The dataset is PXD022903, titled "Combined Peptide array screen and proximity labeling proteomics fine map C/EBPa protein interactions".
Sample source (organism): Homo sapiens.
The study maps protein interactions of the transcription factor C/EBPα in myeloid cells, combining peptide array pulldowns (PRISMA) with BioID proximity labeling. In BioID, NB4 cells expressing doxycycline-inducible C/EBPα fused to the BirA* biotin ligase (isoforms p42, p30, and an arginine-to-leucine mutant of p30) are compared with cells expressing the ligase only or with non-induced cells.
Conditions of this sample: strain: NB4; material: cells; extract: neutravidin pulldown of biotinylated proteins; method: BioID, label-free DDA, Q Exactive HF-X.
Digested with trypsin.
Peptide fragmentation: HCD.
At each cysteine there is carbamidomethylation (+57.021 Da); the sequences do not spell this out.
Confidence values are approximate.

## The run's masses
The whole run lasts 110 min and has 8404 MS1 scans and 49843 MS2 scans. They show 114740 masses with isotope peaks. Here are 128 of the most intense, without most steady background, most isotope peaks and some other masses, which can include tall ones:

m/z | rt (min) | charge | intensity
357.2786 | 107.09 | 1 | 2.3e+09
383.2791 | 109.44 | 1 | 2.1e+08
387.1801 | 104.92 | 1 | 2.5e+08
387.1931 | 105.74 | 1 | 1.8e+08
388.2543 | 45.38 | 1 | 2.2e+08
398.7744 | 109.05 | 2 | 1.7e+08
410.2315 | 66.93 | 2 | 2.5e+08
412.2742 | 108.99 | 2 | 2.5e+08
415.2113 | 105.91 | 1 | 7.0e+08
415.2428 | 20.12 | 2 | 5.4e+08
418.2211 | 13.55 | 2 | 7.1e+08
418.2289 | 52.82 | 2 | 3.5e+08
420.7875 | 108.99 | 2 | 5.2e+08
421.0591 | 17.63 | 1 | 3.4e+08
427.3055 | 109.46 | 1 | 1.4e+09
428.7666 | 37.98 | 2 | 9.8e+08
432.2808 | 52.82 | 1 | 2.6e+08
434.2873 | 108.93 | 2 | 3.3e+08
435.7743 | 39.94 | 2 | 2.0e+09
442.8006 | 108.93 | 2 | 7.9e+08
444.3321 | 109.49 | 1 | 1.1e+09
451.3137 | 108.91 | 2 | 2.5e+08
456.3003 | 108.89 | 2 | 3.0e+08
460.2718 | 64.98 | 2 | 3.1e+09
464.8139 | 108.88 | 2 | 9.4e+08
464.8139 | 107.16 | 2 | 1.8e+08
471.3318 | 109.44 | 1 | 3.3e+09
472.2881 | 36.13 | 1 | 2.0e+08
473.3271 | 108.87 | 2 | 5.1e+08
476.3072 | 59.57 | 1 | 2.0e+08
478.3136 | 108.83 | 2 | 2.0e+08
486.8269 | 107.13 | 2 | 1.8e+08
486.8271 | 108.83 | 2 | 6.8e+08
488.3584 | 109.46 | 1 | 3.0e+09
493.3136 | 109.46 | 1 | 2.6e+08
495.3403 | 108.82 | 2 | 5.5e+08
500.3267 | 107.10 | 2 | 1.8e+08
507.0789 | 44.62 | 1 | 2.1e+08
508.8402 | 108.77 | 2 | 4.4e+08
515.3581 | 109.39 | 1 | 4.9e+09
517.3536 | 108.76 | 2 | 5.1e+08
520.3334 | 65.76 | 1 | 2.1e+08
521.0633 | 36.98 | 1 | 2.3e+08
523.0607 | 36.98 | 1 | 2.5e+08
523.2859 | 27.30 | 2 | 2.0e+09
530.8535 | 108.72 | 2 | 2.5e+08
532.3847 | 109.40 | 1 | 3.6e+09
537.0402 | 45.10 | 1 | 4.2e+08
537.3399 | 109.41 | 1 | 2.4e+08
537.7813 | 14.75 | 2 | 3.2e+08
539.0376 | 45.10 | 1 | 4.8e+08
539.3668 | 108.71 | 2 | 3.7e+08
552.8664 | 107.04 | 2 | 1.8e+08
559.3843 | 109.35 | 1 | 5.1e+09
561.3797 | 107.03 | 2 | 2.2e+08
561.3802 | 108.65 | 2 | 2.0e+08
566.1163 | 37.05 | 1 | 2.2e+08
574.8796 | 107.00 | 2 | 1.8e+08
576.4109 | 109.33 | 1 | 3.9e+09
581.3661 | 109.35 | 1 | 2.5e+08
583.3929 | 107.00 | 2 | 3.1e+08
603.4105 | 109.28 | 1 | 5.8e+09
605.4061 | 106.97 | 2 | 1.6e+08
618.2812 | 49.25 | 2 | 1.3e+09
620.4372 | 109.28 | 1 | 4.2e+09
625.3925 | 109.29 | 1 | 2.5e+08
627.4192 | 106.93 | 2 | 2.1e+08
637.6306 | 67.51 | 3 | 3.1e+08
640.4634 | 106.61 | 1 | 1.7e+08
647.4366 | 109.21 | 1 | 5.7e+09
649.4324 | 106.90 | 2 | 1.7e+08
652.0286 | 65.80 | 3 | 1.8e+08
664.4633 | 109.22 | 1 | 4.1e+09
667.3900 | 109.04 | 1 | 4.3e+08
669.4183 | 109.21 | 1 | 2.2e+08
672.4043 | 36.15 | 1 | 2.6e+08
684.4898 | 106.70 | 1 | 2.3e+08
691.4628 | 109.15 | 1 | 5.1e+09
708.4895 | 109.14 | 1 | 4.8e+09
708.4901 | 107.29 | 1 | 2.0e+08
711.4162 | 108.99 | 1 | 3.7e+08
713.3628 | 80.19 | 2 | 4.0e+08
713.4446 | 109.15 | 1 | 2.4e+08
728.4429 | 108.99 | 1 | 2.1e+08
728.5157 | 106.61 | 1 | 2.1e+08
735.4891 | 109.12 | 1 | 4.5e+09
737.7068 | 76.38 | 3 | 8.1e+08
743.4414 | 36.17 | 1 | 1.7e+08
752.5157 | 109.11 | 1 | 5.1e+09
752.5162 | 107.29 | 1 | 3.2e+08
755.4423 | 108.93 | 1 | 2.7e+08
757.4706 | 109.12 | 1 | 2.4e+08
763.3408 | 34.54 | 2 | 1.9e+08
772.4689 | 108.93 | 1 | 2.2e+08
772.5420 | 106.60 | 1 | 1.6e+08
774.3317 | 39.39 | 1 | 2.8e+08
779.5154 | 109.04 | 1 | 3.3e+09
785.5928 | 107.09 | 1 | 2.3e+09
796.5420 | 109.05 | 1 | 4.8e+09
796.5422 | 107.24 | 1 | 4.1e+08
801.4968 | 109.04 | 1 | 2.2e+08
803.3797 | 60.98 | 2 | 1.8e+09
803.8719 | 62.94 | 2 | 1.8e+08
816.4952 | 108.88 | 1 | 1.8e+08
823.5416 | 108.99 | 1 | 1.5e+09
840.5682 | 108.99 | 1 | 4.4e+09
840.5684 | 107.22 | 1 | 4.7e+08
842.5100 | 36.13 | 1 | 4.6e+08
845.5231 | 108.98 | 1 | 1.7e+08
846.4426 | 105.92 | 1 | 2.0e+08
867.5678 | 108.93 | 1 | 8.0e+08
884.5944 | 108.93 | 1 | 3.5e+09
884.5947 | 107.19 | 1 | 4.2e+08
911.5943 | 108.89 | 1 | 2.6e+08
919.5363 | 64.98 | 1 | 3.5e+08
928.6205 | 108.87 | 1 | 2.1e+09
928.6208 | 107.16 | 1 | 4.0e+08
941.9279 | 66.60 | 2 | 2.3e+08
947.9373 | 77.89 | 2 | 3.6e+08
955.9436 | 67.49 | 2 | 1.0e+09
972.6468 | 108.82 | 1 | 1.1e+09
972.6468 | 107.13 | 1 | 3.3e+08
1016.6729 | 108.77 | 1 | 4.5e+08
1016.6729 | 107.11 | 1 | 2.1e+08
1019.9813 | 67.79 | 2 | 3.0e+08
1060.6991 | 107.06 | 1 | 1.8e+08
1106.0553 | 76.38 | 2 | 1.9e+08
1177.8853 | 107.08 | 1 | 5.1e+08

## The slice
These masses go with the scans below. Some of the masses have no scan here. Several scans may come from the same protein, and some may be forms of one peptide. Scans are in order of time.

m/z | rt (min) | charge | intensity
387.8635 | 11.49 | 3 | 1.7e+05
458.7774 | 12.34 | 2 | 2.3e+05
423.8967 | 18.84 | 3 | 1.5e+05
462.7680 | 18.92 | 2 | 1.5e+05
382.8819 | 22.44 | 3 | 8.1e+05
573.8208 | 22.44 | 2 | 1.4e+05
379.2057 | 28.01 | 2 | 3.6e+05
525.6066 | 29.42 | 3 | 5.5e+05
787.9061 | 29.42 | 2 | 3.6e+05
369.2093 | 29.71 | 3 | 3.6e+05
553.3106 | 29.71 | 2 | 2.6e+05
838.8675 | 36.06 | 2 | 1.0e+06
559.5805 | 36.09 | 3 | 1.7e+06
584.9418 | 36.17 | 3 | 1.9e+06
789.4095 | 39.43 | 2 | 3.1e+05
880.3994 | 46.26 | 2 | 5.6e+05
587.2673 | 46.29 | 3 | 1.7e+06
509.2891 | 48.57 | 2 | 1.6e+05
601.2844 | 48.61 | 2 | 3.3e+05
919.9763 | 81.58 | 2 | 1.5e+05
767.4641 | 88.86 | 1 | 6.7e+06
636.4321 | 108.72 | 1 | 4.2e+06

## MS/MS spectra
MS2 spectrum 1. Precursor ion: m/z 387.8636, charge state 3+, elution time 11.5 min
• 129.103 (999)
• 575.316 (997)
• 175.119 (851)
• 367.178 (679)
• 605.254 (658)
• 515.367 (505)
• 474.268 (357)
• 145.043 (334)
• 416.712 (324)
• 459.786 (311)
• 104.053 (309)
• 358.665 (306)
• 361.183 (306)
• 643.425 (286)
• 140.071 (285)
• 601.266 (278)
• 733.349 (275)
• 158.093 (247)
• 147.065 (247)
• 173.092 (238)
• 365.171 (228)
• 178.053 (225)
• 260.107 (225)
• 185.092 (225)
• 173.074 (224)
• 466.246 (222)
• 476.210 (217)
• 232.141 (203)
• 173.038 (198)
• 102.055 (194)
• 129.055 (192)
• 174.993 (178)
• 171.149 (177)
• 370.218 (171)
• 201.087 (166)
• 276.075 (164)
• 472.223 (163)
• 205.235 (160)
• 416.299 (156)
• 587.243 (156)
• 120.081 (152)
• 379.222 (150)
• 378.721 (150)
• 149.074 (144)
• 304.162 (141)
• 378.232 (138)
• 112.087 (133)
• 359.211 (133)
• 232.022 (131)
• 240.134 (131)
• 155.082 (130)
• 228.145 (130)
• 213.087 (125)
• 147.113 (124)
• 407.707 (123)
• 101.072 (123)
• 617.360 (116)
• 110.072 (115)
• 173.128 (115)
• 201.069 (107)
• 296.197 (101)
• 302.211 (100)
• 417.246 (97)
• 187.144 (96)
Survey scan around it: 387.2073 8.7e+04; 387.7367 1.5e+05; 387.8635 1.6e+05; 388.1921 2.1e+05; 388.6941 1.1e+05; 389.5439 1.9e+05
Proposed peptide: ETVVKEDEGR
Posterior probability: 0.99
Assignments: y1 = 175.119 | y2 = 232.141 | y3 = 361.183 | y4 = 476.210 | y5 = 605.254 | y6 = 733.349 | y6++ = 367.178 | y7++ = 416.712 | y8++ = 466.246 | y1-NH3 = 158.093 | y5-H2O = 587.243 | y6-NH3++ = 358.665 | y7-H2O++ = 407.707 | b2-H2O = 213.087 | a1 = 102.055 | imm. R-NH3 = 112.087

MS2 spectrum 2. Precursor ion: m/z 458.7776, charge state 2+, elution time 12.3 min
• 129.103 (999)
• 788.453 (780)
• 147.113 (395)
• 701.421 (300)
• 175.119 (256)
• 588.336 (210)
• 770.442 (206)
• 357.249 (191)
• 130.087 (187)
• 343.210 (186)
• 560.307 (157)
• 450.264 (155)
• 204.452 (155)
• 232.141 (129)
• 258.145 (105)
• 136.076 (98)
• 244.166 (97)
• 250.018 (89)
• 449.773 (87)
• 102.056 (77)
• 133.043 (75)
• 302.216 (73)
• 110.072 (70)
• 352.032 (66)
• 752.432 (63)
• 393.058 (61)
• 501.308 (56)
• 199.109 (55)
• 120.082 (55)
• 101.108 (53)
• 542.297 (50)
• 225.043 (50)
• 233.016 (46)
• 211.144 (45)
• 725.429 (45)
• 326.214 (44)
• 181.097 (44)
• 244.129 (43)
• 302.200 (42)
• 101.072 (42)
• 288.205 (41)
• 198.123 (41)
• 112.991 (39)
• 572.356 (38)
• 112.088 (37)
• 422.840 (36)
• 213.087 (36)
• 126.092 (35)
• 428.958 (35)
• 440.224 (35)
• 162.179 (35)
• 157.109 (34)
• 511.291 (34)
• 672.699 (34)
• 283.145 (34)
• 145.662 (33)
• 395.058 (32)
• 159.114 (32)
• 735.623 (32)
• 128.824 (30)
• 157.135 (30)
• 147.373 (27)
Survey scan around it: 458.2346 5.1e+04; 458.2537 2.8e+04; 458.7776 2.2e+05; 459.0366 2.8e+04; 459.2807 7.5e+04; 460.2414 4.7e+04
Proposed peptide: KSLSGSPLK
Posterior probability: 0.99
Assignments: y1 = 147.113 | y3 = 357.249 | y5 = 501.308 | y6 = 588.336 | y7 = 701.421 | y8 = 788.453 | b6 = 560.307 | b8 = 770.442 | y1-H2O = 129.103 | y1-NH3 = 130.087 | b2-H2O = 198.123 | b2-NH3 = 199.109 | b6-H2O = 542.297 | b8-H2O = 752.432 | a1 = 101.108 | parent-H2O++ = 449.773 | parent-NH3++ = 450.264 | int PL = 211.144 | int LSG = 258.145

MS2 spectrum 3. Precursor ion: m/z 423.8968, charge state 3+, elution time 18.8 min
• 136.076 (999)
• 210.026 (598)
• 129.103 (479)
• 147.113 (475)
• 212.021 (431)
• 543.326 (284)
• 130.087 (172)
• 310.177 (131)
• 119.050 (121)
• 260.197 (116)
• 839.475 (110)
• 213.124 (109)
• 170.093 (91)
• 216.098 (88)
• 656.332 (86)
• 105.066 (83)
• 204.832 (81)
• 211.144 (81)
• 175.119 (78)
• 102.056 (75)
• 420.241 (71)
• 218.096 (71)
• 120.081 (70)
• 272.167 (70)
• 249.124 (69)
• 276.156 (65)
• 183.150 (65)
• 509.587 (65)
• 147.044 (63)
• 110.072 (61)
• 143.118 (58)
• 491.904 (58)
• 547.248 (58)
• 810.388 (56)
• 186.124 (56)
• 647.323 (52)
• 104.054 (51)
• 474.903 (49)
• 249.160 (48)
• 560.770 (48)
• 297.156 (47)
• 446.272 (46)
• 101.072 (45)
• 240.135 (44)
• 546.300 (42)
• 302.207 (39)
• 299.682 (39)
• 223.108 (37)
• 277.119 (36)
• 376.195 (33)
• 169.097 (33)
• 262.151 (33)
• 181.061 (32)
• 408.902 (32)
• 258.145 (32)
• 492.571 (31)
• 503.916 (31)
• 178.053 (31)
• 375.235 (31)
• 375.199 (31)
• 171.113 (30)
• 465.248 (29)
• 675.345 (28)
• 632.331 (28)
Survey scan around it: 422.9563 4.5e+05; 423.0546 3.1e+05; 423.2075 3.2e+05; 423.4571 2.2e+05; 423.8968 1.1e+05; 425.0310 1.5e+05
Proposed peptide: NMGKPAQPALSR
Posterior probability: 0.90
Assignments: y1 = 175.119 | y2 = 262.151 | y3 = 375.235 | y4 = 446.272 | y5 = 543.326 | y5++ = 272.167 | y8 = 839.475 | y8++ = 420.241 | a2 = 218.096 | imm. Q = 101.072 | imm. M = 104.054

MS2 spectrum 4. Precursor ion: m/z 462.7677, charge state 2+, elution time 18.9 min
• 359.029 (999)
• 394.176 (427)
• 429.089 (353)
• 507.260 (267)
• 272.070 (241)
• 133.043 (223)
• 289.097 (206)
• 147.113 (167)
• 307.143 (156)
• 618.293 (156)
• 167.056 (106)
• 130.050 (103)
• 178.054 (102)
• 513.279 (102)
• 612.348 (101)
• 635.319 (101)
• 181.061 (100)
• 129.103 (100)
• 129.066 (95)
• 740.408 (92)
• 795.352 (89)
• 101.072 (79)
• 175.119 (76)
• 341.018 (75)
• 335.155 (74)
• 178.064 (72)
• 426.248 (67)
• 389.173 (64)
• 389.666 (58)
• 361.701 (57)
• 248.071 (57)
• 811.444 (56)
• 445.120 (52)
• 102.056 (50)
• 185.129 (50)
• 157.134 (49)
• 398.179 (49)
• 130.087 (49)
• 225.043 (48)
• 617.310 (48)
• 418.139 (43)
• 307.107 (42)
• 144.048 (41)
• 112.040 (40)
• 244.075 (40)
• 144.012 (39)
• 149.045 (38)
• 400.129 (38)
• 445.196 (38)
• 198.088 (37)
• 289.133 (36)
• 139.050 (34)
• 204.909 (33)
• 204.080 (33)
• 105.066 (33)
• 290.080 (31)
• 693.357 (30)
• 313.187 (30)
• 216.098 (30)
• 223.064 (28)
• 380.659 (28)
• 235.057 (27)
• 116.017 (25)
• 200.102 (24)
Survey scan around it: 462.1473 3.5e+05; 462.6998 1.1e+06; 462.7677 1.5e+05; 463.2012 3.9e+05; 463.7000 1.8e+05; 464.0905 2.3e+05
Proposed peptide: IAQVSPGPR
Posterior probability: 0.90
Assignments: y1 = 175.119 | y4 = 426.248 | y5 = 513.279 | y6 = 612.348 | y7 = 740.408 | y8 = 811.444 | b2 = 185.129 | b3 = 313.187 | y7-H2O++ = 361.701 | a2 = 157.134 | imm. Q = 101.072

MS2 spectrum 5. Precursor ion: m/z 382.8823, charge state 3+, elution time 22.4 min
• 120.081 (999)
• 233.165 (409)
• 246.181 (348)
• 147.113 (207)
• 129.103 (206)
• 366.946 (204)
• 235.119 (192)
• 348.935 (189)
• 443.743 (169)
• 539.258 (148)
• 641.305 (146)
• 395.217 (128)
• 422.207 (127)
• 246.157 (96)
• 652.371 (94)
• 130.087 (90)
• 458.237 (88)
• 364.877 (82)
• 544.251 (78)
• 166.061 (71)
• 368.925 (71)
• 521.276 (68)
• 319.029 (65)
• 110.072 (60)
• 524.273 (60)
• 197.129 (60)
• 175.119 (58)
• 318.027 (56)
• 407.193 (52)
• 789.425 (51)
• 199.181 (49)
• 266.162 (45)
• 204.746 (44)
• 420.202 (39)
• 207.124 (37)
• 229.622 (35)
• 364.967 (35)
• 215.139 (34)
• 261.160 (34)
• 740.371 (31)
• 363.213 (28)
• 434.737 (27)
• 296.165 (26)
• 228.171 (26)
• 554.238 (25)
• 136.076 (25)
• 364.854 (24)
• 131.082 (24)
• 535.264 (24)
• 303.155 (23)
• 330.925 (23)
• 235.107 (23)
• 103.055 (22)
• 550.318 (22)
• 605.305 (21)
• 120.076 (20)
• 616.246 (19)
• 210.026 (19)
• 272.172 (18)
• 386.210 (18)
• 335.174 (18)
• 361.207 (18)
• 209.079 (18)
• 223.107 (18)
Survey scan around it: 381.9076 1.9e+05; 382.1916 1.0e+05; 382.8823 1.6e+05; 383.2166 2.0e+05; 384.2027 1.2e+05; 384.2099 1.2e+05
Proposed peptide: FLPHKYDVK
Posterior probability: 0.99
Assignments: y1 = 147.113 | y2 = 246.181 | y3 = 361.207 | y4 = 524.273 | y5 = 652.371 | y6 = 789.425 | y6++ = 395.217 | y7++ = 443.743 | y7+++ = 296.165 | b2 = 261.160 | y1-H2O = 129.103 | y1-NH3 = 130.087 | y2-H2O = 228.171 | y6-H2O++ = 386.210 | y7-H2O++ = 434.737 | a2 = 233.165 | int PH-CO = 207.124 | int PH = 235.119 | int HK = 266.162 | int PHK = 363.213 | int KYD = 407.193 | int HKYD = 544.251 | int PHKYD = 641.305 | int PHKYDV = 740.371 | imm. H = 110.072 | imm. F = 120.081 | imm. Y = 136.076

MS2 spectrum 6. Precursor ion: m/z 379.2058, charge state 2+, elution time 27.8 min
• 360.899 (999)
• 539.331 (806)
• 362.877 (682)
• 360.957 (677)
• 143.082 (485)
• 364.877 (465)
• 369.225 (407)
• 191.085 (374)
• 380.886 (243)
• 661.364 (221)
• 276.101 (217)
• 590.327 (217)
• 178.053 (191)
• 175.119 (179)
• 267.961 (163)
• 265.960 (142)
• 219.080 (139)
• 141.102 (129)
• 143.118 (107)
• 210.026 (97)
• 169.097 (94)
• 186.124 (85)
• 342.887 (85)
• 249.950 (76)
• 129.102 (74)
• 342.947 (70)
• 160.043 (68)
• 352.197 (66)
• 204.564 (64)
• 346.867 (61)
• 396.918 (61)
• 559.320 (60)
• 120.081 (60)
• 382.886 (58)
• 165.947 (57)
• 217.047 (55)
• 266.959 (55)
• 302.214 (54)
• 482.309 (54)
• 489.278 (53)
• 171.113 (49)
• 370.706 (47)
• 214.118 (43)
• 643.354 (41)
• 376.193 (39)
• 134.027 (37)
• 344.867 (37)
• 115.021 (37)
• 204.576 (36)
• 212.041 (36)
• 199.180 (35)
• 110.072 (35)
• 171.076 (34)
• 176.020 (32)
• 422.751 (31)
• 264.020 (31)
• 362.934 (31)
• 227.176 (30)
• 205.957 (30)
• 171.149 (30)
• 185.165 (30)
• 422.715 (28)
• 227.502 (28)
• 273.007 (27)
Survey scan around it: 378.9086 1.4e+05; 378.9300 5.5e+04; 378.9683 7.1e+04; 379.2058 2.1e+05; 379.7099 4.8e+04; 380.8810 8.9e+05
Proposed peptide: SMGLPPR
Posterior probability: 0.85
Other possibilities: something unlisted (0.15)
Assignments: y1 = 175.119 | y3 = 369.225 | y4 = 482.309 | y5 = 539.331 | b2 = 219.080 | b3 = 276.101 | y3-NH3 = 352.197 | a2 = 191.085

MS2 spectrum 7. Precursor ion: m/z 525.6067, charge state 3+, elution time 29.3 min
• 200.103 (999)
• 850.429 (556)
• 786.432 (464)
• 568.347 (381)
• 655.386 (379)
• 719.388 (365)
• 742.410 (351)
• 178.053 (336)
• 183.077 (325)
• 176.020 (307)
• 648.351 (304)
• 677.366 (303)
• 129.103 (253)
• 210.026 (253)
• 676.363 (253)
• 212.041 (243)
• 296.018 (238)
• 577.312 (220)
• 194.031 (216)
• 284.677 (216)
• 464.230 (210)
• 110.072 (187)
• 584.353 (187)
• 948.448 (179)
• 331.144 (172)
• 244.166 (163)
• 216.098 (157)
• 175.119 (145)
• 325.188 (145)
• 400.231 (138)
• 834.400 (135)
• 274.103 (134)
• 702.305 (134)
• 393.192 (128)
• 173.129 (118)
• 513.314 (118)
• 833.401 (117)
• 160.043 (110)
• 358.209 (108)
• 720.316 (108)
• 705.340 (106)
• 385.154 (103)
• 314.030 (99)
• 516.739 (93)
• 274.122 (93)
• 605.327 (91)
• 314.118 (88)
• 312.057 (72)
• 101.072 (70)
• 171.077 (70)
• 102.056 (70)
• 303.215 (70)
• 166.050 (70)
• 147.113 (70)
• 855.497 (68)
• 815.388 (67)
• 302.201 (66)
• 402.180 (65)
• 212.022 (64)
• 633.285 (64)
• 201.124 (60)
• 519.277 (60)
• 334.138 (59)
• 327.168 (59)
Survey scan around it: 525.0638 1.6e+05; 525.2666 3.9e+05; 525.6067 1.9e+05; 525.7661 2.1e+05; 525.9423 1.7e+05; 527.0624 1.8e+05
Proposed peptide: SKTDNSSLSSPLNPK
Posterior probability: 0.99
Assignments: y1 = 147.113 | y2 = 244.166 | y3 = 358.209 | y5 = 568.347 | y5++ = 284.677 | y7 = 742.410 | y8 = 855.497 | b6 = 633.285 | b7 = 720.316 | b8 = 833.401 | y1-H2O = 129.103 | b7-H2O = 702.305 | b8-H2O = 815.388
Likely interfering peptide: AQMAALAAM(+15.99)R (2+, m/z 525.27): y1 = 175.119 | b2 = 200.103 | b3 = 331.144 | y3 = 393.192 | b4 = 402.180 | y4 = 464.230 | y5 = 577.312 | y6 = 648.351 | y7 = 719.388 | y8 = 850.429

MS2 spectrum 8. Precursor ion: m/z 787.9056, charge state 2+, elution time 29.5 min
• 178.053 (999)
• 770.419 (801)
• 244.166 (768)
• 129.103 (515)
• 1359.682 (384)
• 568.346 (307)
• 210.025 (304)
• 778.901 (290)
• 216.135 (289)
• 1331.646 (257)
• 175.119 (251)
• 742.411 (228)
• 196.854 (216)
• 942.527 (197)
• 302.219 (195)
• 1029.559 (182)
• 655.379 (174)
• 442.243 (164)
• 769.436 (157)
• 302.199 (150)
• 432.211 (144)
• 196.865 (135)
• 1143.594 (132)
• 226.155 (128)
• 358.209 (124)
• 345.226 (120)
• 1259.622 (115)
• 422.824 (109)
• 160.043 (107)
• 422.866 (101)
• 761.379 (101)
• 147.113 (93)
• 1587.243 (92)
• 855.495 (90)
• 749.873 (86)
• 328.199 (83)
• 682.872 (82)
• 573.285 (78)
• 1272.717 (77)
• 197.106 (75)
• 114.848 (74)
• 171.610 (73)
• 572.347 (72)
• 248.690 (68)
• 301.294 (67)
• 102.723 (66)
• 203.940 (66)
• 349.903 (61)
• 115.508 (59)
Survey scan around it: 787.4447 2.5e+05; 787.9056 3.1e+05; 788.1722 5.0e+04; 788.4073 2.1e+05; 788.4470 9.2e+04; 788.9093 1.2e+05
Same neutral mass as scan 7, in a different charge state and at about the same time. The peaks in common include that scan's y1, y2, y3, y5, y7 and y8.
Proposed peptide: SKTDNSSLSSPLNPK
Posterior probability: 0.99
Assignments: y1 = 147.113 | y2 = 244.166 | y3 = 358.209 | y5 = 568.346 | y6 = 655.379 | y7 = 742.411 | y8 = 855.495 | y9 = 942.527 | y10 = 1029.559 | y11 = 1143.594 | y13 = 1359.682 | b2 = 216.135 | b4 = 432.211 | b13 = 1331.646 | y1-H2O = 129.103 | y2-H2O = 226.155 | parent-H2O++ = 778.901

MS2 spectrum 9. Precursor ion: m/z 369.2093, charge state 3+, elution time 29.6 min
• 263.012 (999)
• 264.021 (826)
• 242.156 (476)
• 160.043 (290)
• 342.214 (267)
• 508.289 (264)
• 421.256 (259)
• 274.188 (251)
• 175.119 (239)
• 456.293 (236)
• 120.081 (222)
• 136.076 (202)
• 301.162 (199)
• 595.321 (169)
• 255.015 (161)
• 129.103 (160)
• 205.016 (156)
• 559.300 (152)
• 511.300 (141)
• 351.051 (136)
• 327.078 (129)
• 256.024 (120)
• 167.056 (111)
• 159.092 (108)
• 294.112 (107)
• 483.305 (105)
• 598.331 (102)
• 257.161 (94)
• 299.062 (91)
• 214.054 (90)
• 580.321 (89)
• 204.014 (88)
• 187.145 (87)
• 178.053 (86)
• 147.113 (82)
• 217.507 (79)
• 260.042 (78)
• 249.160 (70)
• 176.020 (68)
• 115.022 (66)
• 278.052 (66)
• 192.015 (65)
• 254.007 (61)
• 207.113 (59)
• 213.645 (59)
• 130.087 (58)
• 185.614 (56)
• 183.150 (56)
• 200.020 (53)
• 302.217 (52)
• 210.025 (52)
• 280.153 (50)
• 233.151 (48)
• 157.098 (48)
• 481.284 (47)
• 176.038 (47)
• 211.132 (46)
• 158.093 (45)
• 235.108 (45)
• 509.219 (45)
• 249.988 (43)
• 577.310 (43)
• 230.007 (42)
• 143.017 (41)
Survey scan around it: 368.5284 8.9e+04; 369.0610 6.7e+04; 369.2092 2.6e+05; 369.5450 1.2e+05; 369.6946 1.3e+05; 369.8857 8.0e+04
Proposed peptide: GSRPLSSFVR
Posterior probability: 0.99
Assignments: y1 = 175.119 | y2 = 274.188 | y3 = 421.256 | y3++ = 211.132 | y4 = 508.289 | y5 = 595.321 | y8++ = 481.284 | b3 = 301.162 | b5 = 511.300 | b6 = 598.331 | y1-NH3 = 158.093 | y2-NH3 = 257.161 | y5-H2O = 577.310 | b6-H2O = 580.321 | a5 = 483.305 | imm. F = 120.081

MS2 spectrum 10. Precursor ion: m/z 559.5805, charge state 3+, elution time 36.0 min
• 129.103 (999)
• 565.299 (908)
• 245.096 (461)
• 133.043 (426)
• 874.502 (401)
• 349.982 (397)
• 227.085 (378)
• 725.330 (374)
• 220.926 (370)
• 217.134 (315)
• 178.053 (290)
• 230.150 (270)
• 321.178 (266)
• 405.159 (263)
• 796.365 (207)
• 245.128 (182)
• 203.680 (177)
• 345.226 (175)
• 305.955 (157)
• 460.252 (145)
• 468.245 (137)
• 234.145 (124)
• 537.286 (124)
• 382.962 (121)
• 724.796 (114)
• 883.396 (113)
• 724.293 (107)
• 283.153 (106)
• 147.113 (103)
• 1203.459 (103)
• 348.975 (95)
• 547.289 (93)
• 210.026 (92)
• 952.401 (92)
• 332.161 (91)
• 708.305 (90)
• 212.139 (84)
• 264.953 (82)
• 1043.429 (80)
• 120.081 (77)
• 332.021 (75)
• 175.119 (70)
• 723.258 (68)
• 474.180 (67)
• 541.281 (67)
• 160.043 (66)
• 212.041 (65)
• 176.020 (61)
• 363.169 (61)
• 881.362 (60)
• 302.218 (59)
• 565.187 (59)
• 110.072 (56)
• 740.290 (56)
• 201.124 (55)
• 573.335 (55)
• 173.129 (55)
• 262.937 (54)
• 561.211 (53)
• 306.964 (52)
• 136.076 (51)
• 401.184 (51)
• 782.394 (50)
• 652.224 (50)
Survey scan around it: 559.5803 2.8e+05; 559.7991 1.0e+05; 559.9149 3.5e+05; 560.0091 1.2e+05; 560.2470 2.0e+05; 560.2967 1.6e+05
Proposed peptide: TKPFCCSACPFSSK
Posterior probability: 0.99
Assignments: y1 = 147.113 | y2 = 234.145 | y3 = 321.178 | y4 = 468.245 | y5 = 565.299 | y5++ = 283.153 | y6 = 725.330 | y6++ = 363.169 | y7 = 796.365 | y8 = 883.396 | y9 = 1043.429 | y10 = 1203.459 | y12++ = 724.293 | b2 = 230.150 | b7 = 881.362 | b8 = 952.401 | y1-H2O = 129.103 | y5-H2O = 547.289 | y6-NH3 = 708.305 | b2-H2O = 212.139 | int PFS = 332.161 | int PFC = 405.159 | int PFCC = 565.187 | int PFCCS = 652.224 | int PFCCSA = 723.258 | imm. F = 120.081 | imm. C(cam) = 133.043 | y12++ M+1 = 724.796

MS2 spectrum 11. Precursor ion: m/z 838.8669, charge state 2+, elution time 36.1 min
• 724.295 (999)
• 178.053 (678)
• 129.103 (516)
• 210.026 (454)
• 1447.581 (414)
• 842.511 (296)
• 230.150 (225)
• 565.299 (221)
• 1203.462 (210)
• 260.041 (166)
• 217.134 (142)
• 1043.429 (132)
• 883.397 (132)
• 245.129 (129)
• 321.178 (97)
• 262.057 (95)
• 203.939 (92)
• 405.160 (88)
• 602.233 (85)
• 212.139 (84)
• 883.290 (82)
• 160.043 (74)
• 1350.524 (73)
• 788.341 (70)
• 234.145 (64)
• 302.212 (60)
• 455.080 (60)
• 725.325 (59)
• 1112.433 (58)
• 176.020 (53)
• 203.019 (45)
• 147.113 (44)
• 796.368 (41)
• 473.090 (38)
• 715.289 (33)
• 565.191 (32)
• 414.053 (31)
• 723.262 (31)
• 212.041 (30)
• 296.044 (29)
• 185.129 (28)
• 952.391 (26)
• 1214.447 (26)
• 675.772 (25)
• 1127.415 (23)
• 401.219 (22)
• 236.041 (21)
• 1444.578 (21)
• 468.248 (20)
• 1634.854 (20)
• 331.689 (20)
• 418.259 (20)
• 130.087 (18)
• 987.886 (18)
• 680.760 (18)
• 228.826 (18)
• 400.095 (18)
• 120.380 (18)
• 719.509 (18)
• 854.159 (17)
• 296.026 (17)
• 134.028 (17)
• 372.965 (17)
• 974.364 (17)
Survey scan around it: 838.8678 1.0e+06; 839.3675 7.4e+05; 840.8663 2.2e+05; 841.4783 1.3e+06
Same neutral mass as scan 10, at another charge and at about the same time. Recurring here: scan 10's y4, y5, y6, y7, y8, y9, y10 and y12++.
Proposed peptide: TKPFCCSACPFSSK
Posterior probability: 0.99
Assignments: y1 = 147.113 | y2 = 234.145 | y3 = 321.178 | y4 = 468.248 | y5 = 565.299 | y6 = 725.325 | y7 = 796.368 | y8 = 883.397 | y9 = 1043.429 | y10 = 1203.462 | y10++ = 602.233 | y11 = 1350.524 | y11++ = 675.772 | y12 = 1447.581 | y12++ = 724.295 | y13++ = 788.341 | b2 = 230.150 | b9 = 1112.433 | y1-H2O = 129.103 | y1-NH3 = 130.087 | y12-H2O++ = 715.289 | b2-H2O = 212.139 | int PF-CO = 217.134 | int PF = 245.129 | int PFC = 405.160 | int PFCC = 565.191 | int PFCCSA = 723.262

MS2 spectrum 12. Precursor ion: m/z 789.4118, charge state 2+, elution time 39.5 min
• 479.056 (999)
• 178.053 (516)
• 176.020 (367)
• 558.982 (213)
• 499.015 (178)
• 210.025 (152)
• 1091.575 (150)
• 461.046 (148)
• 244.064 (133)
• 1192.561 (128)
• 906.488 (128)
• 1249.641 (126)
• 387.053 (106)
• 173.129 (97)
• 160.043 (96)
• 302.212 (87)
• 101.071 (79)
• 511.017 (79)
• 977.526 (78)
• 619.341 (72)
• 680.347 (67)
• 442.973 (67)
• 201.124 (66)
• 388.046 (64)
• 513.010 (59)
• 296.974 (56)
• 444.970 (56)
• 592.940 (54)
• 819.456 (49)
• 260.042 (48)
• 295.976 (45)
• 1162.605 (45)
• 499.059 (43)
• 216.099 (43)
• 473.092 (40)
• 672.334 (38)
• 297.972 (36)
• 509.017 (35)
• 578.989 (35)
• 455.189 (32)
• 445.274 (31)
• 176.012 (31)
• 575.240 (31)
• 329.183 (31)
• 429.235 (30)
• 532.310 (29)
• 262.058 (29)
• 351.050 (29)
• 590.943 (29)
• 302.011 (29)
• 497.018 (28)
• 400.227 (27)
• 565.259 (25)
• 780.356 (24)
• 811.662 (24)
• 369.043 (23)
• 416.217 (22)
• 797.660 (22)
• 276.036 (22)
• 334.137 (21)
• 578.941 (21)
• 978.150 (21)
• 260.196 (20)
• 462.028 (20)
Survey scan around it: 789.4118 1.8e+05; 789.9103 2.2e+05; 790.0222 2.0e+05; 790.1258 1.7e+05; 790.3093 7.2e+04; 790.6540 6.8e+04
Proposed peptide: SLQSANASSLSSGQLK
Posterior probability: 0.99
Assignments: y2 = 260.196 | y4 = 445.274 | y5 = 532.310 | y6 = 619.341 | y8 = 819.456 | y9 = 906.488 | y10 = 977.526 | y11 = 1091.575 | y12 = 1162.605 | y13 = 1249.641 | b2 = 201.124 | b3 = 329.183 | b4 = 416.217 | b7 = 672.334 | y14-H2O++ = 680.347 | a2 = 173.129 | imm. Q = 101.071

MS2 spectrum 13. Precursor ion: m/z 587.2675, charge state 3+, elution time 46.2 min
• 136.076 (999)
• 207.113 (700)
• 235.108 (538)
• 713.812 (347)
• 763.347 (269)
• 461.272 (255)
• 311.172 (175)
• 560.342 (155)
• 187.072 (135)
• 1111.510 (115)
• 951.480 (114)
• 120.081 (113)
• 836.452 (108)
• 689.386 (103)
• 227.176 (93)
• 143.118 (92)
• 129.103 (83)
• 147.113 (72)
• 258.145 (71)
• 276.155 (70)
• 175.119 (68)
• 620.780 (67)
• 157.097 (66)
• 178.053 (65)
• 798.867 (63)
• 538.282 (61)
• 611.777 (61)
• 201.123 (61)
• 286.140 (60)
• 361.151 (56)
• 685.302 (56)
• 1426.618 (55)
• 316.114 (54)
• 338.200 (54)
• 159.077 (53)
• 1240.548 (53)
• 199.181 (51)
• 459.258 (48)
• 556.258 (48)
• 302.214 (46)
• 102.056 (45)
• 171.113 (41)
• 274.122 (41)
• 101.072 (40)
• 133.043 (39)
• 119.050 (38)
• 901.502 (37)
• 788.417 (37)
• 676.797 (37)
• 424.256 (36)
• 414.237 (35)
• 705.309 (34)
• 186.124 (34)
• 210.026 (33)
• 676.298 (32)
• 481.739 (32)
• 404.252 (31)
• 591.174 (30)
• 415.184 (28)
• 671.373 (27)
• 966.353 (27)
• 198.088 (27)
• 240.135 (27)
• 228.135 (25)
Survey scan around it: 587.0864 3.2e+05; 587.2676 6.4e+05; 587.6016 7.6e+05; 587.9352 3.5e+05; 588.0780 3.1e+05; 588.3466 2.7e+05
Proposed peptide: YAVGEECDFEVGKEK
Posterior probability: 0.99
Assignments: y1 = 147.113 | y2 = 276.155 | y3 = 404.252 | y4 = 461.272 | y5 = 560.342 | y6 = 689.386 | y7 = 836.452 | y8 = 951.480 | y9 = 1111.510 | y9++ = 556.258 | y10 = 1240.548 | y10++ = 620.780 | y11++ = 685.302 | y12 = 1426.618 | y12++ = 713.812 | y13++ = 763.347 | y14++ = 798.867 | b2 = 235.108 | y1-H2O = 129.103 | y2-H2O = 258.145 | y6-H2O = 671.373 | y10-H2O++ = 611.777 | y11-H2O++ = 676.298 | a2 = 207.113 | int AV-CO = 143.118 | int VG = 157.097 | int GE-CO = 159.077 | int AV = 171.113 | int GK = 186.124 | int GE = 187.072 | int AVG = 228.135 | int VGE = 286.140 | int GEE = 316.114 | int EVGK = 414.237 | int VGEE = 415.184 | imm. E = 102.056 | imm. F = 120.081 | imm. C(cam) = 133.043 | imm. Y = 136.076 | y11-H2O++ M+1 = 676.797

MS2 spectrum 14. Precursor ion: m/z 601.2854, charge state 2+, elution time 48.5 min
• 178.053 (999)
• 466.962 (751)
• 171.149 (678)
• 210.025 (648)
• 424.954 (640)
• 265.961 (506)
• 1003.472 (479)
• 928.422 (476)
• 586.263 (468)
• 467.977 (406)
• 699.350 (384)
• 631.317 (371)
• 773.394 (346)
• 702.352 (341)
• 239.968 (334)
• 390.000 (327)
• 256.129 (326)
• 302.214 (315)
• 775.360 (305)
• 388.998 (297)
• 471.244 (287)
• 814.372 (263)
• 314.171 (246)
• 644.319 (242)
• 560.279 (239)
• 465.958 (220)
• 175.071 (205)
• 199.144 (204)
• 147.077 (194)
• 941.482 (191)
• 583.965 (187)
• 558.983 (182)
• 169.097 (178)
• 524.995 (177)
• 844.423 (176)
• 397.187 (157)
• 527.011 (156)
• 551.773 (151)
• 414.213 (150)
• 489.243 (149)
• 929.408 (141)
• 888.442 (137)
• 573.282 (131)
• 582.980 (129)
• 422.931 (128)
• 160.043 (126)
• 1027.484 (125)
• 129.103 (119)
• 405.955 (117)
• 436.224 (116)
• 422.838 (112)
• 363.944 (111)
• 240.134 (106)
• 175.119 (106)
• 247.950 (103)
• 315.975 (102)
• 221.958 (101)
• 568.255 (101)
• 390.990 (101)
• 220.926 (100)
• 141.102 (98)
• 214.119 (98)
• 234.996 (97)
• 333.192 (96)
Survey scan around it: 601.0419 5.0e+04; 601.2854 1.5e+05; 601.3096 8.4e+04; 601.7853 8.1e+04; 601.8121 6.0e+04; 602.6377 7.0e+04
Proposed peptide: (+42.01)-MSPAAAAAGAGER
Posterior probability: 0.90
Assignments: y1 = 175.119 | y5 = 489.243 | y6 = 560.279 | y7 = 631.317 | y8 = 702.352 | y9 = 773.394 | y10 = 844.423 | y11 = 941.482 | y11++ = 471.244 | y4-H2O = 414.213
Likely interfering peptide: VVDLMAHMASK (2+, m/z 601.31): b2 = 199.144 | b3 = 314.171 | y4 = 436.224 | y5 = 573.282 | y6 = 644.319 | y7 = 775.360 | y8 = 888.442 | y9 = 1003.472

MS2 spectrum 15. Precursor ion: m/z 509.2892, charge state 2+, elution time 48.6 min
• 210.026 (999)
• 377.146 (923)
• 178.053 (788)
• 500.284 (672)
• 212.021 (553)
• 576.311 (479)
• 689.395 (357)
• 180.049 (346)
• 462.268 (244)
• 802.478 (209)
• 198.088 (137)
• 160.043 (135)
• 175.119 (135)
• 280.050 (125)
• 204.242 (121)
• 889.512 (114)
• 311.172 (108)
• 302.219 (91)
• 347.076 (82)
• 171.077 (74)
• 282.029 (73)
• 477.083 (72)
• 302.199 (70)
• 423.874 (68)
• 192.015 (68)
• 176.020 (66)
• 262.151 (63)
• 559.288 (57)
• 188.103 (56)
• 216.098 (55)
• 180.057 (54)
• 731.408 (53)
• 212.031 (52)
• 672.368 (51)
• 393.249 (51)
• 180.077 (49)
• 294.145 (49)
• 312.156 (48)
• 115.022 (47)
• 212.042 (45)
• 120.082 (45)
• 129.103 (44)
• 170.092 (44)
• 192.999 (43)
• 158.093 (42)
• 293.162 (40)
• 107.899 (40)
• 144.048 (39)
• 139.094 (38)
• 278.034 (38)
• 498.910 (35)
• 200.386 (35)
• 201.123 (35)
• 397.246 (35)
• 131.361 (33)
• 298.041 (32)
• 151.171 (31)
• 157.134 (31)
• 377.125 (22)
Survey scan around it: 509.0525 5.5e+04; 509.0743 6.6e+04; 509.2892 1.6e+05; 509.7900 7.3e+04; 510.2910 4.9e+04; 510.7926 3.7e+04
Proposed peptide: QSILNSLSR
Posterior probability: 0.99
Assignments: y1 = 175.119 | y2 = 262.151 | y4 = 462.268 | y5 = 576.311 | y6 = 689.395 | y7 = 802.478 | y8 = 889.512 | b2 = 216.098 | y1-NH3 = 158.093 | y5-NH3 = 559.288 | y6-NH3 = 672.368 | b2-H2O = 198.088 | b3-H2O = 311.172 | b3-NH3 = 312.156 | a2 = 188.103 | parent-H2O++ = 500.284

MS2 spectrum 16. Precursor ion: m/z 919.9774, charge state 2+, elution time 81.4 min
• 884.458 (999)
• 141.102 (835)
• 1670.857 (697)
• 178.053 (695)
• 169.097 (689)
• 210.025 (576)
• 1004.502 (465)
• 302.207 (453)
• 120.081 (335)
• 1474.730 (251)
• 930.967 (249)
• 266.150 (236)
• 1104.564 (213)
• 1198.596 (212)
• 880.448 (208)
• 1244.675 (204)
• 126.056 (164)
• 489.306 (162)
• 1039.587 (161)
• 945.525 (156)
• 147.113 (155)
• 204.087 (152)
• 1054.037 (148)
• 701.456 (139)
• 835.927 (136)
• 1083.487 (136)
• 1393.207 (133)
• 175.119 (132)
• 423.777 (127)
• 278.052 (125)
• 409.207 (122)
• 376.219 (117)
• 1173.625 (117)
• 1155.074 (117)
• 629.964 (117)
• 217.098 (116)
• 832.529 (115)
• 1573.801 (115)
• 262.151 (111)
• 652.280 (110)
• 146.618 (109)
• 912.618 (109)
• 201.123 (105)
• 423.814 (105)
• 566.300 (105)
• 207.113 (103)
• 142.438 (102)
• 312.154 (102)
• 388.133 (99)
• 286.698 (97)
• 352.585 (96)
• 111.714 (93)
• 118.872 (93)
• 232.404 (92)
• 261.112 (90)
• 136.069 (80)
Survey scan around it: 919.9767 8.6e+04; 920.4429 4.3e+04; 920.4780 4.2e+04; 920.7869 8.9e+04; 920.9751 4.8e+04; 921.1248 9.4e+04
Proposed peptide: APPVDDAEVDELVLQTK
Posterior probability: 0.99
Assignments: y1 = 147.113 | y3 = 376.219 | y4 = 489.306 | y6 = 701.456 | y8 = 945.525 | y11 = 1244.675 | y13 = 1474.730 | y14 = 1573.801 | y15 = 1670.857 | y15++ = 835.927 | y16++ = 884.458 | b2 = 169.097 | b3 = 266.150 | a2 = 141.102 | int PVD = 312.154 | int PPVD = 409.207

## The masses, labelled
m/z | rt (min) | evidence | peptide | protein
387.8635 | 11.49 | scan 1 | ETVVKEDEGR | BAZ1B
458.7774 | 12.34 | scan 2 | KSLSGSPLK | BAZ1B
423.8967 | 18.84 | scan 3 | NMGKPAQPALSR | NAT10
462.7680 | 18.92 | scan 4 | IAQVSPGPR | INCENP
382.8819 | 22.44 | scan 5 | FLPHKYDVK | BAZ1B
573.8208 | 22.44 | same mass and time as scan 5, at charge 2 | FLPHKYDVK | BAZ1B
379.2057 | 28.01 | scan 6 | SMGLPPR | ADNP
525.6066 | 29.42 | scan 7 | SKTDNSSLSSPLNPK | BAZ1B
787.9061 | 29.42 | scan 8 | SKTDNSSLSSPLNPK | BAZ1B
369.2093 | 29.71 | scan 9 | GSRPLSSFVR | POM121
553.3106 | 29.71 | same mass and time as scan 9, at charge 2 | GSRPLSSFVR | POM121
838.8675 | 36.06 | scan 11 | TKPFCCSACPFSSK | ADNP
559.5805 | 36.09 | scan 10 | TKPFCCSACPFSSK | ADNP
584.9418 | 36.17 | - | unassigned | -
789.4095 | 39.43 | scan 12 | SLQSANASSLSSGQLK | ADNP
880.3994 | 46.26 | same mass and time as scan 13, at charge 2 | YAVGEECDFEVGKEK | BAZ1B
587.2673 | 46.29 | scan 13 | YAVGEECDFEVGKEK | BAZ1B
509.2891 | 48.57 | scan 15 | QSILNSLSR | NAT10
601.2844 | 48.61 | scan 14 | (+42.01)-MSPAAAAAGAGER | POM121 (or a close relative)
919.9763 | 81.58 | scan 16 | APPVDDAEVDELVLQTK | BAZ1B
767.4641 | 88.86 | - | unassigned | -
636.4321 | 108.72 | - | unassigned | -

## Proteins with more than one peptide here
- Scans 1, 2, 5, 7, 8, 13 and 16: 6 peptides of Tyrosine-protein kinase BAZ1B (BAZ1B, Q9UIG0). These scans cover residues 114-128, 177-186, 217-225, 321-335, 344-352 and 1319-1335 of its 1483 residues.
- Scans 3 and 15: 2 peptides of RNA cytidine acetyltransferase (NAT10, Q9H0A0). These scans cover residues 588-596 and 799-810 of its 1025 residues.
- Scans 6, 10, 11 and 12: 3 peptides of Activity-dependent neuroprotector homeobox protein (ADNP, Q9H2P0). These scans cover residues 71-84, 280-286 and 393-408 of its 1102 residues.
- Scans 9 and 14: 2 peptides of Nuclear envelope pore membrane protein POM 121 (POM121, Q96HA1). These scans cover residues 1-13 and 75-84 of its 1249 residues. 1 of the peptides could also come from a close relative.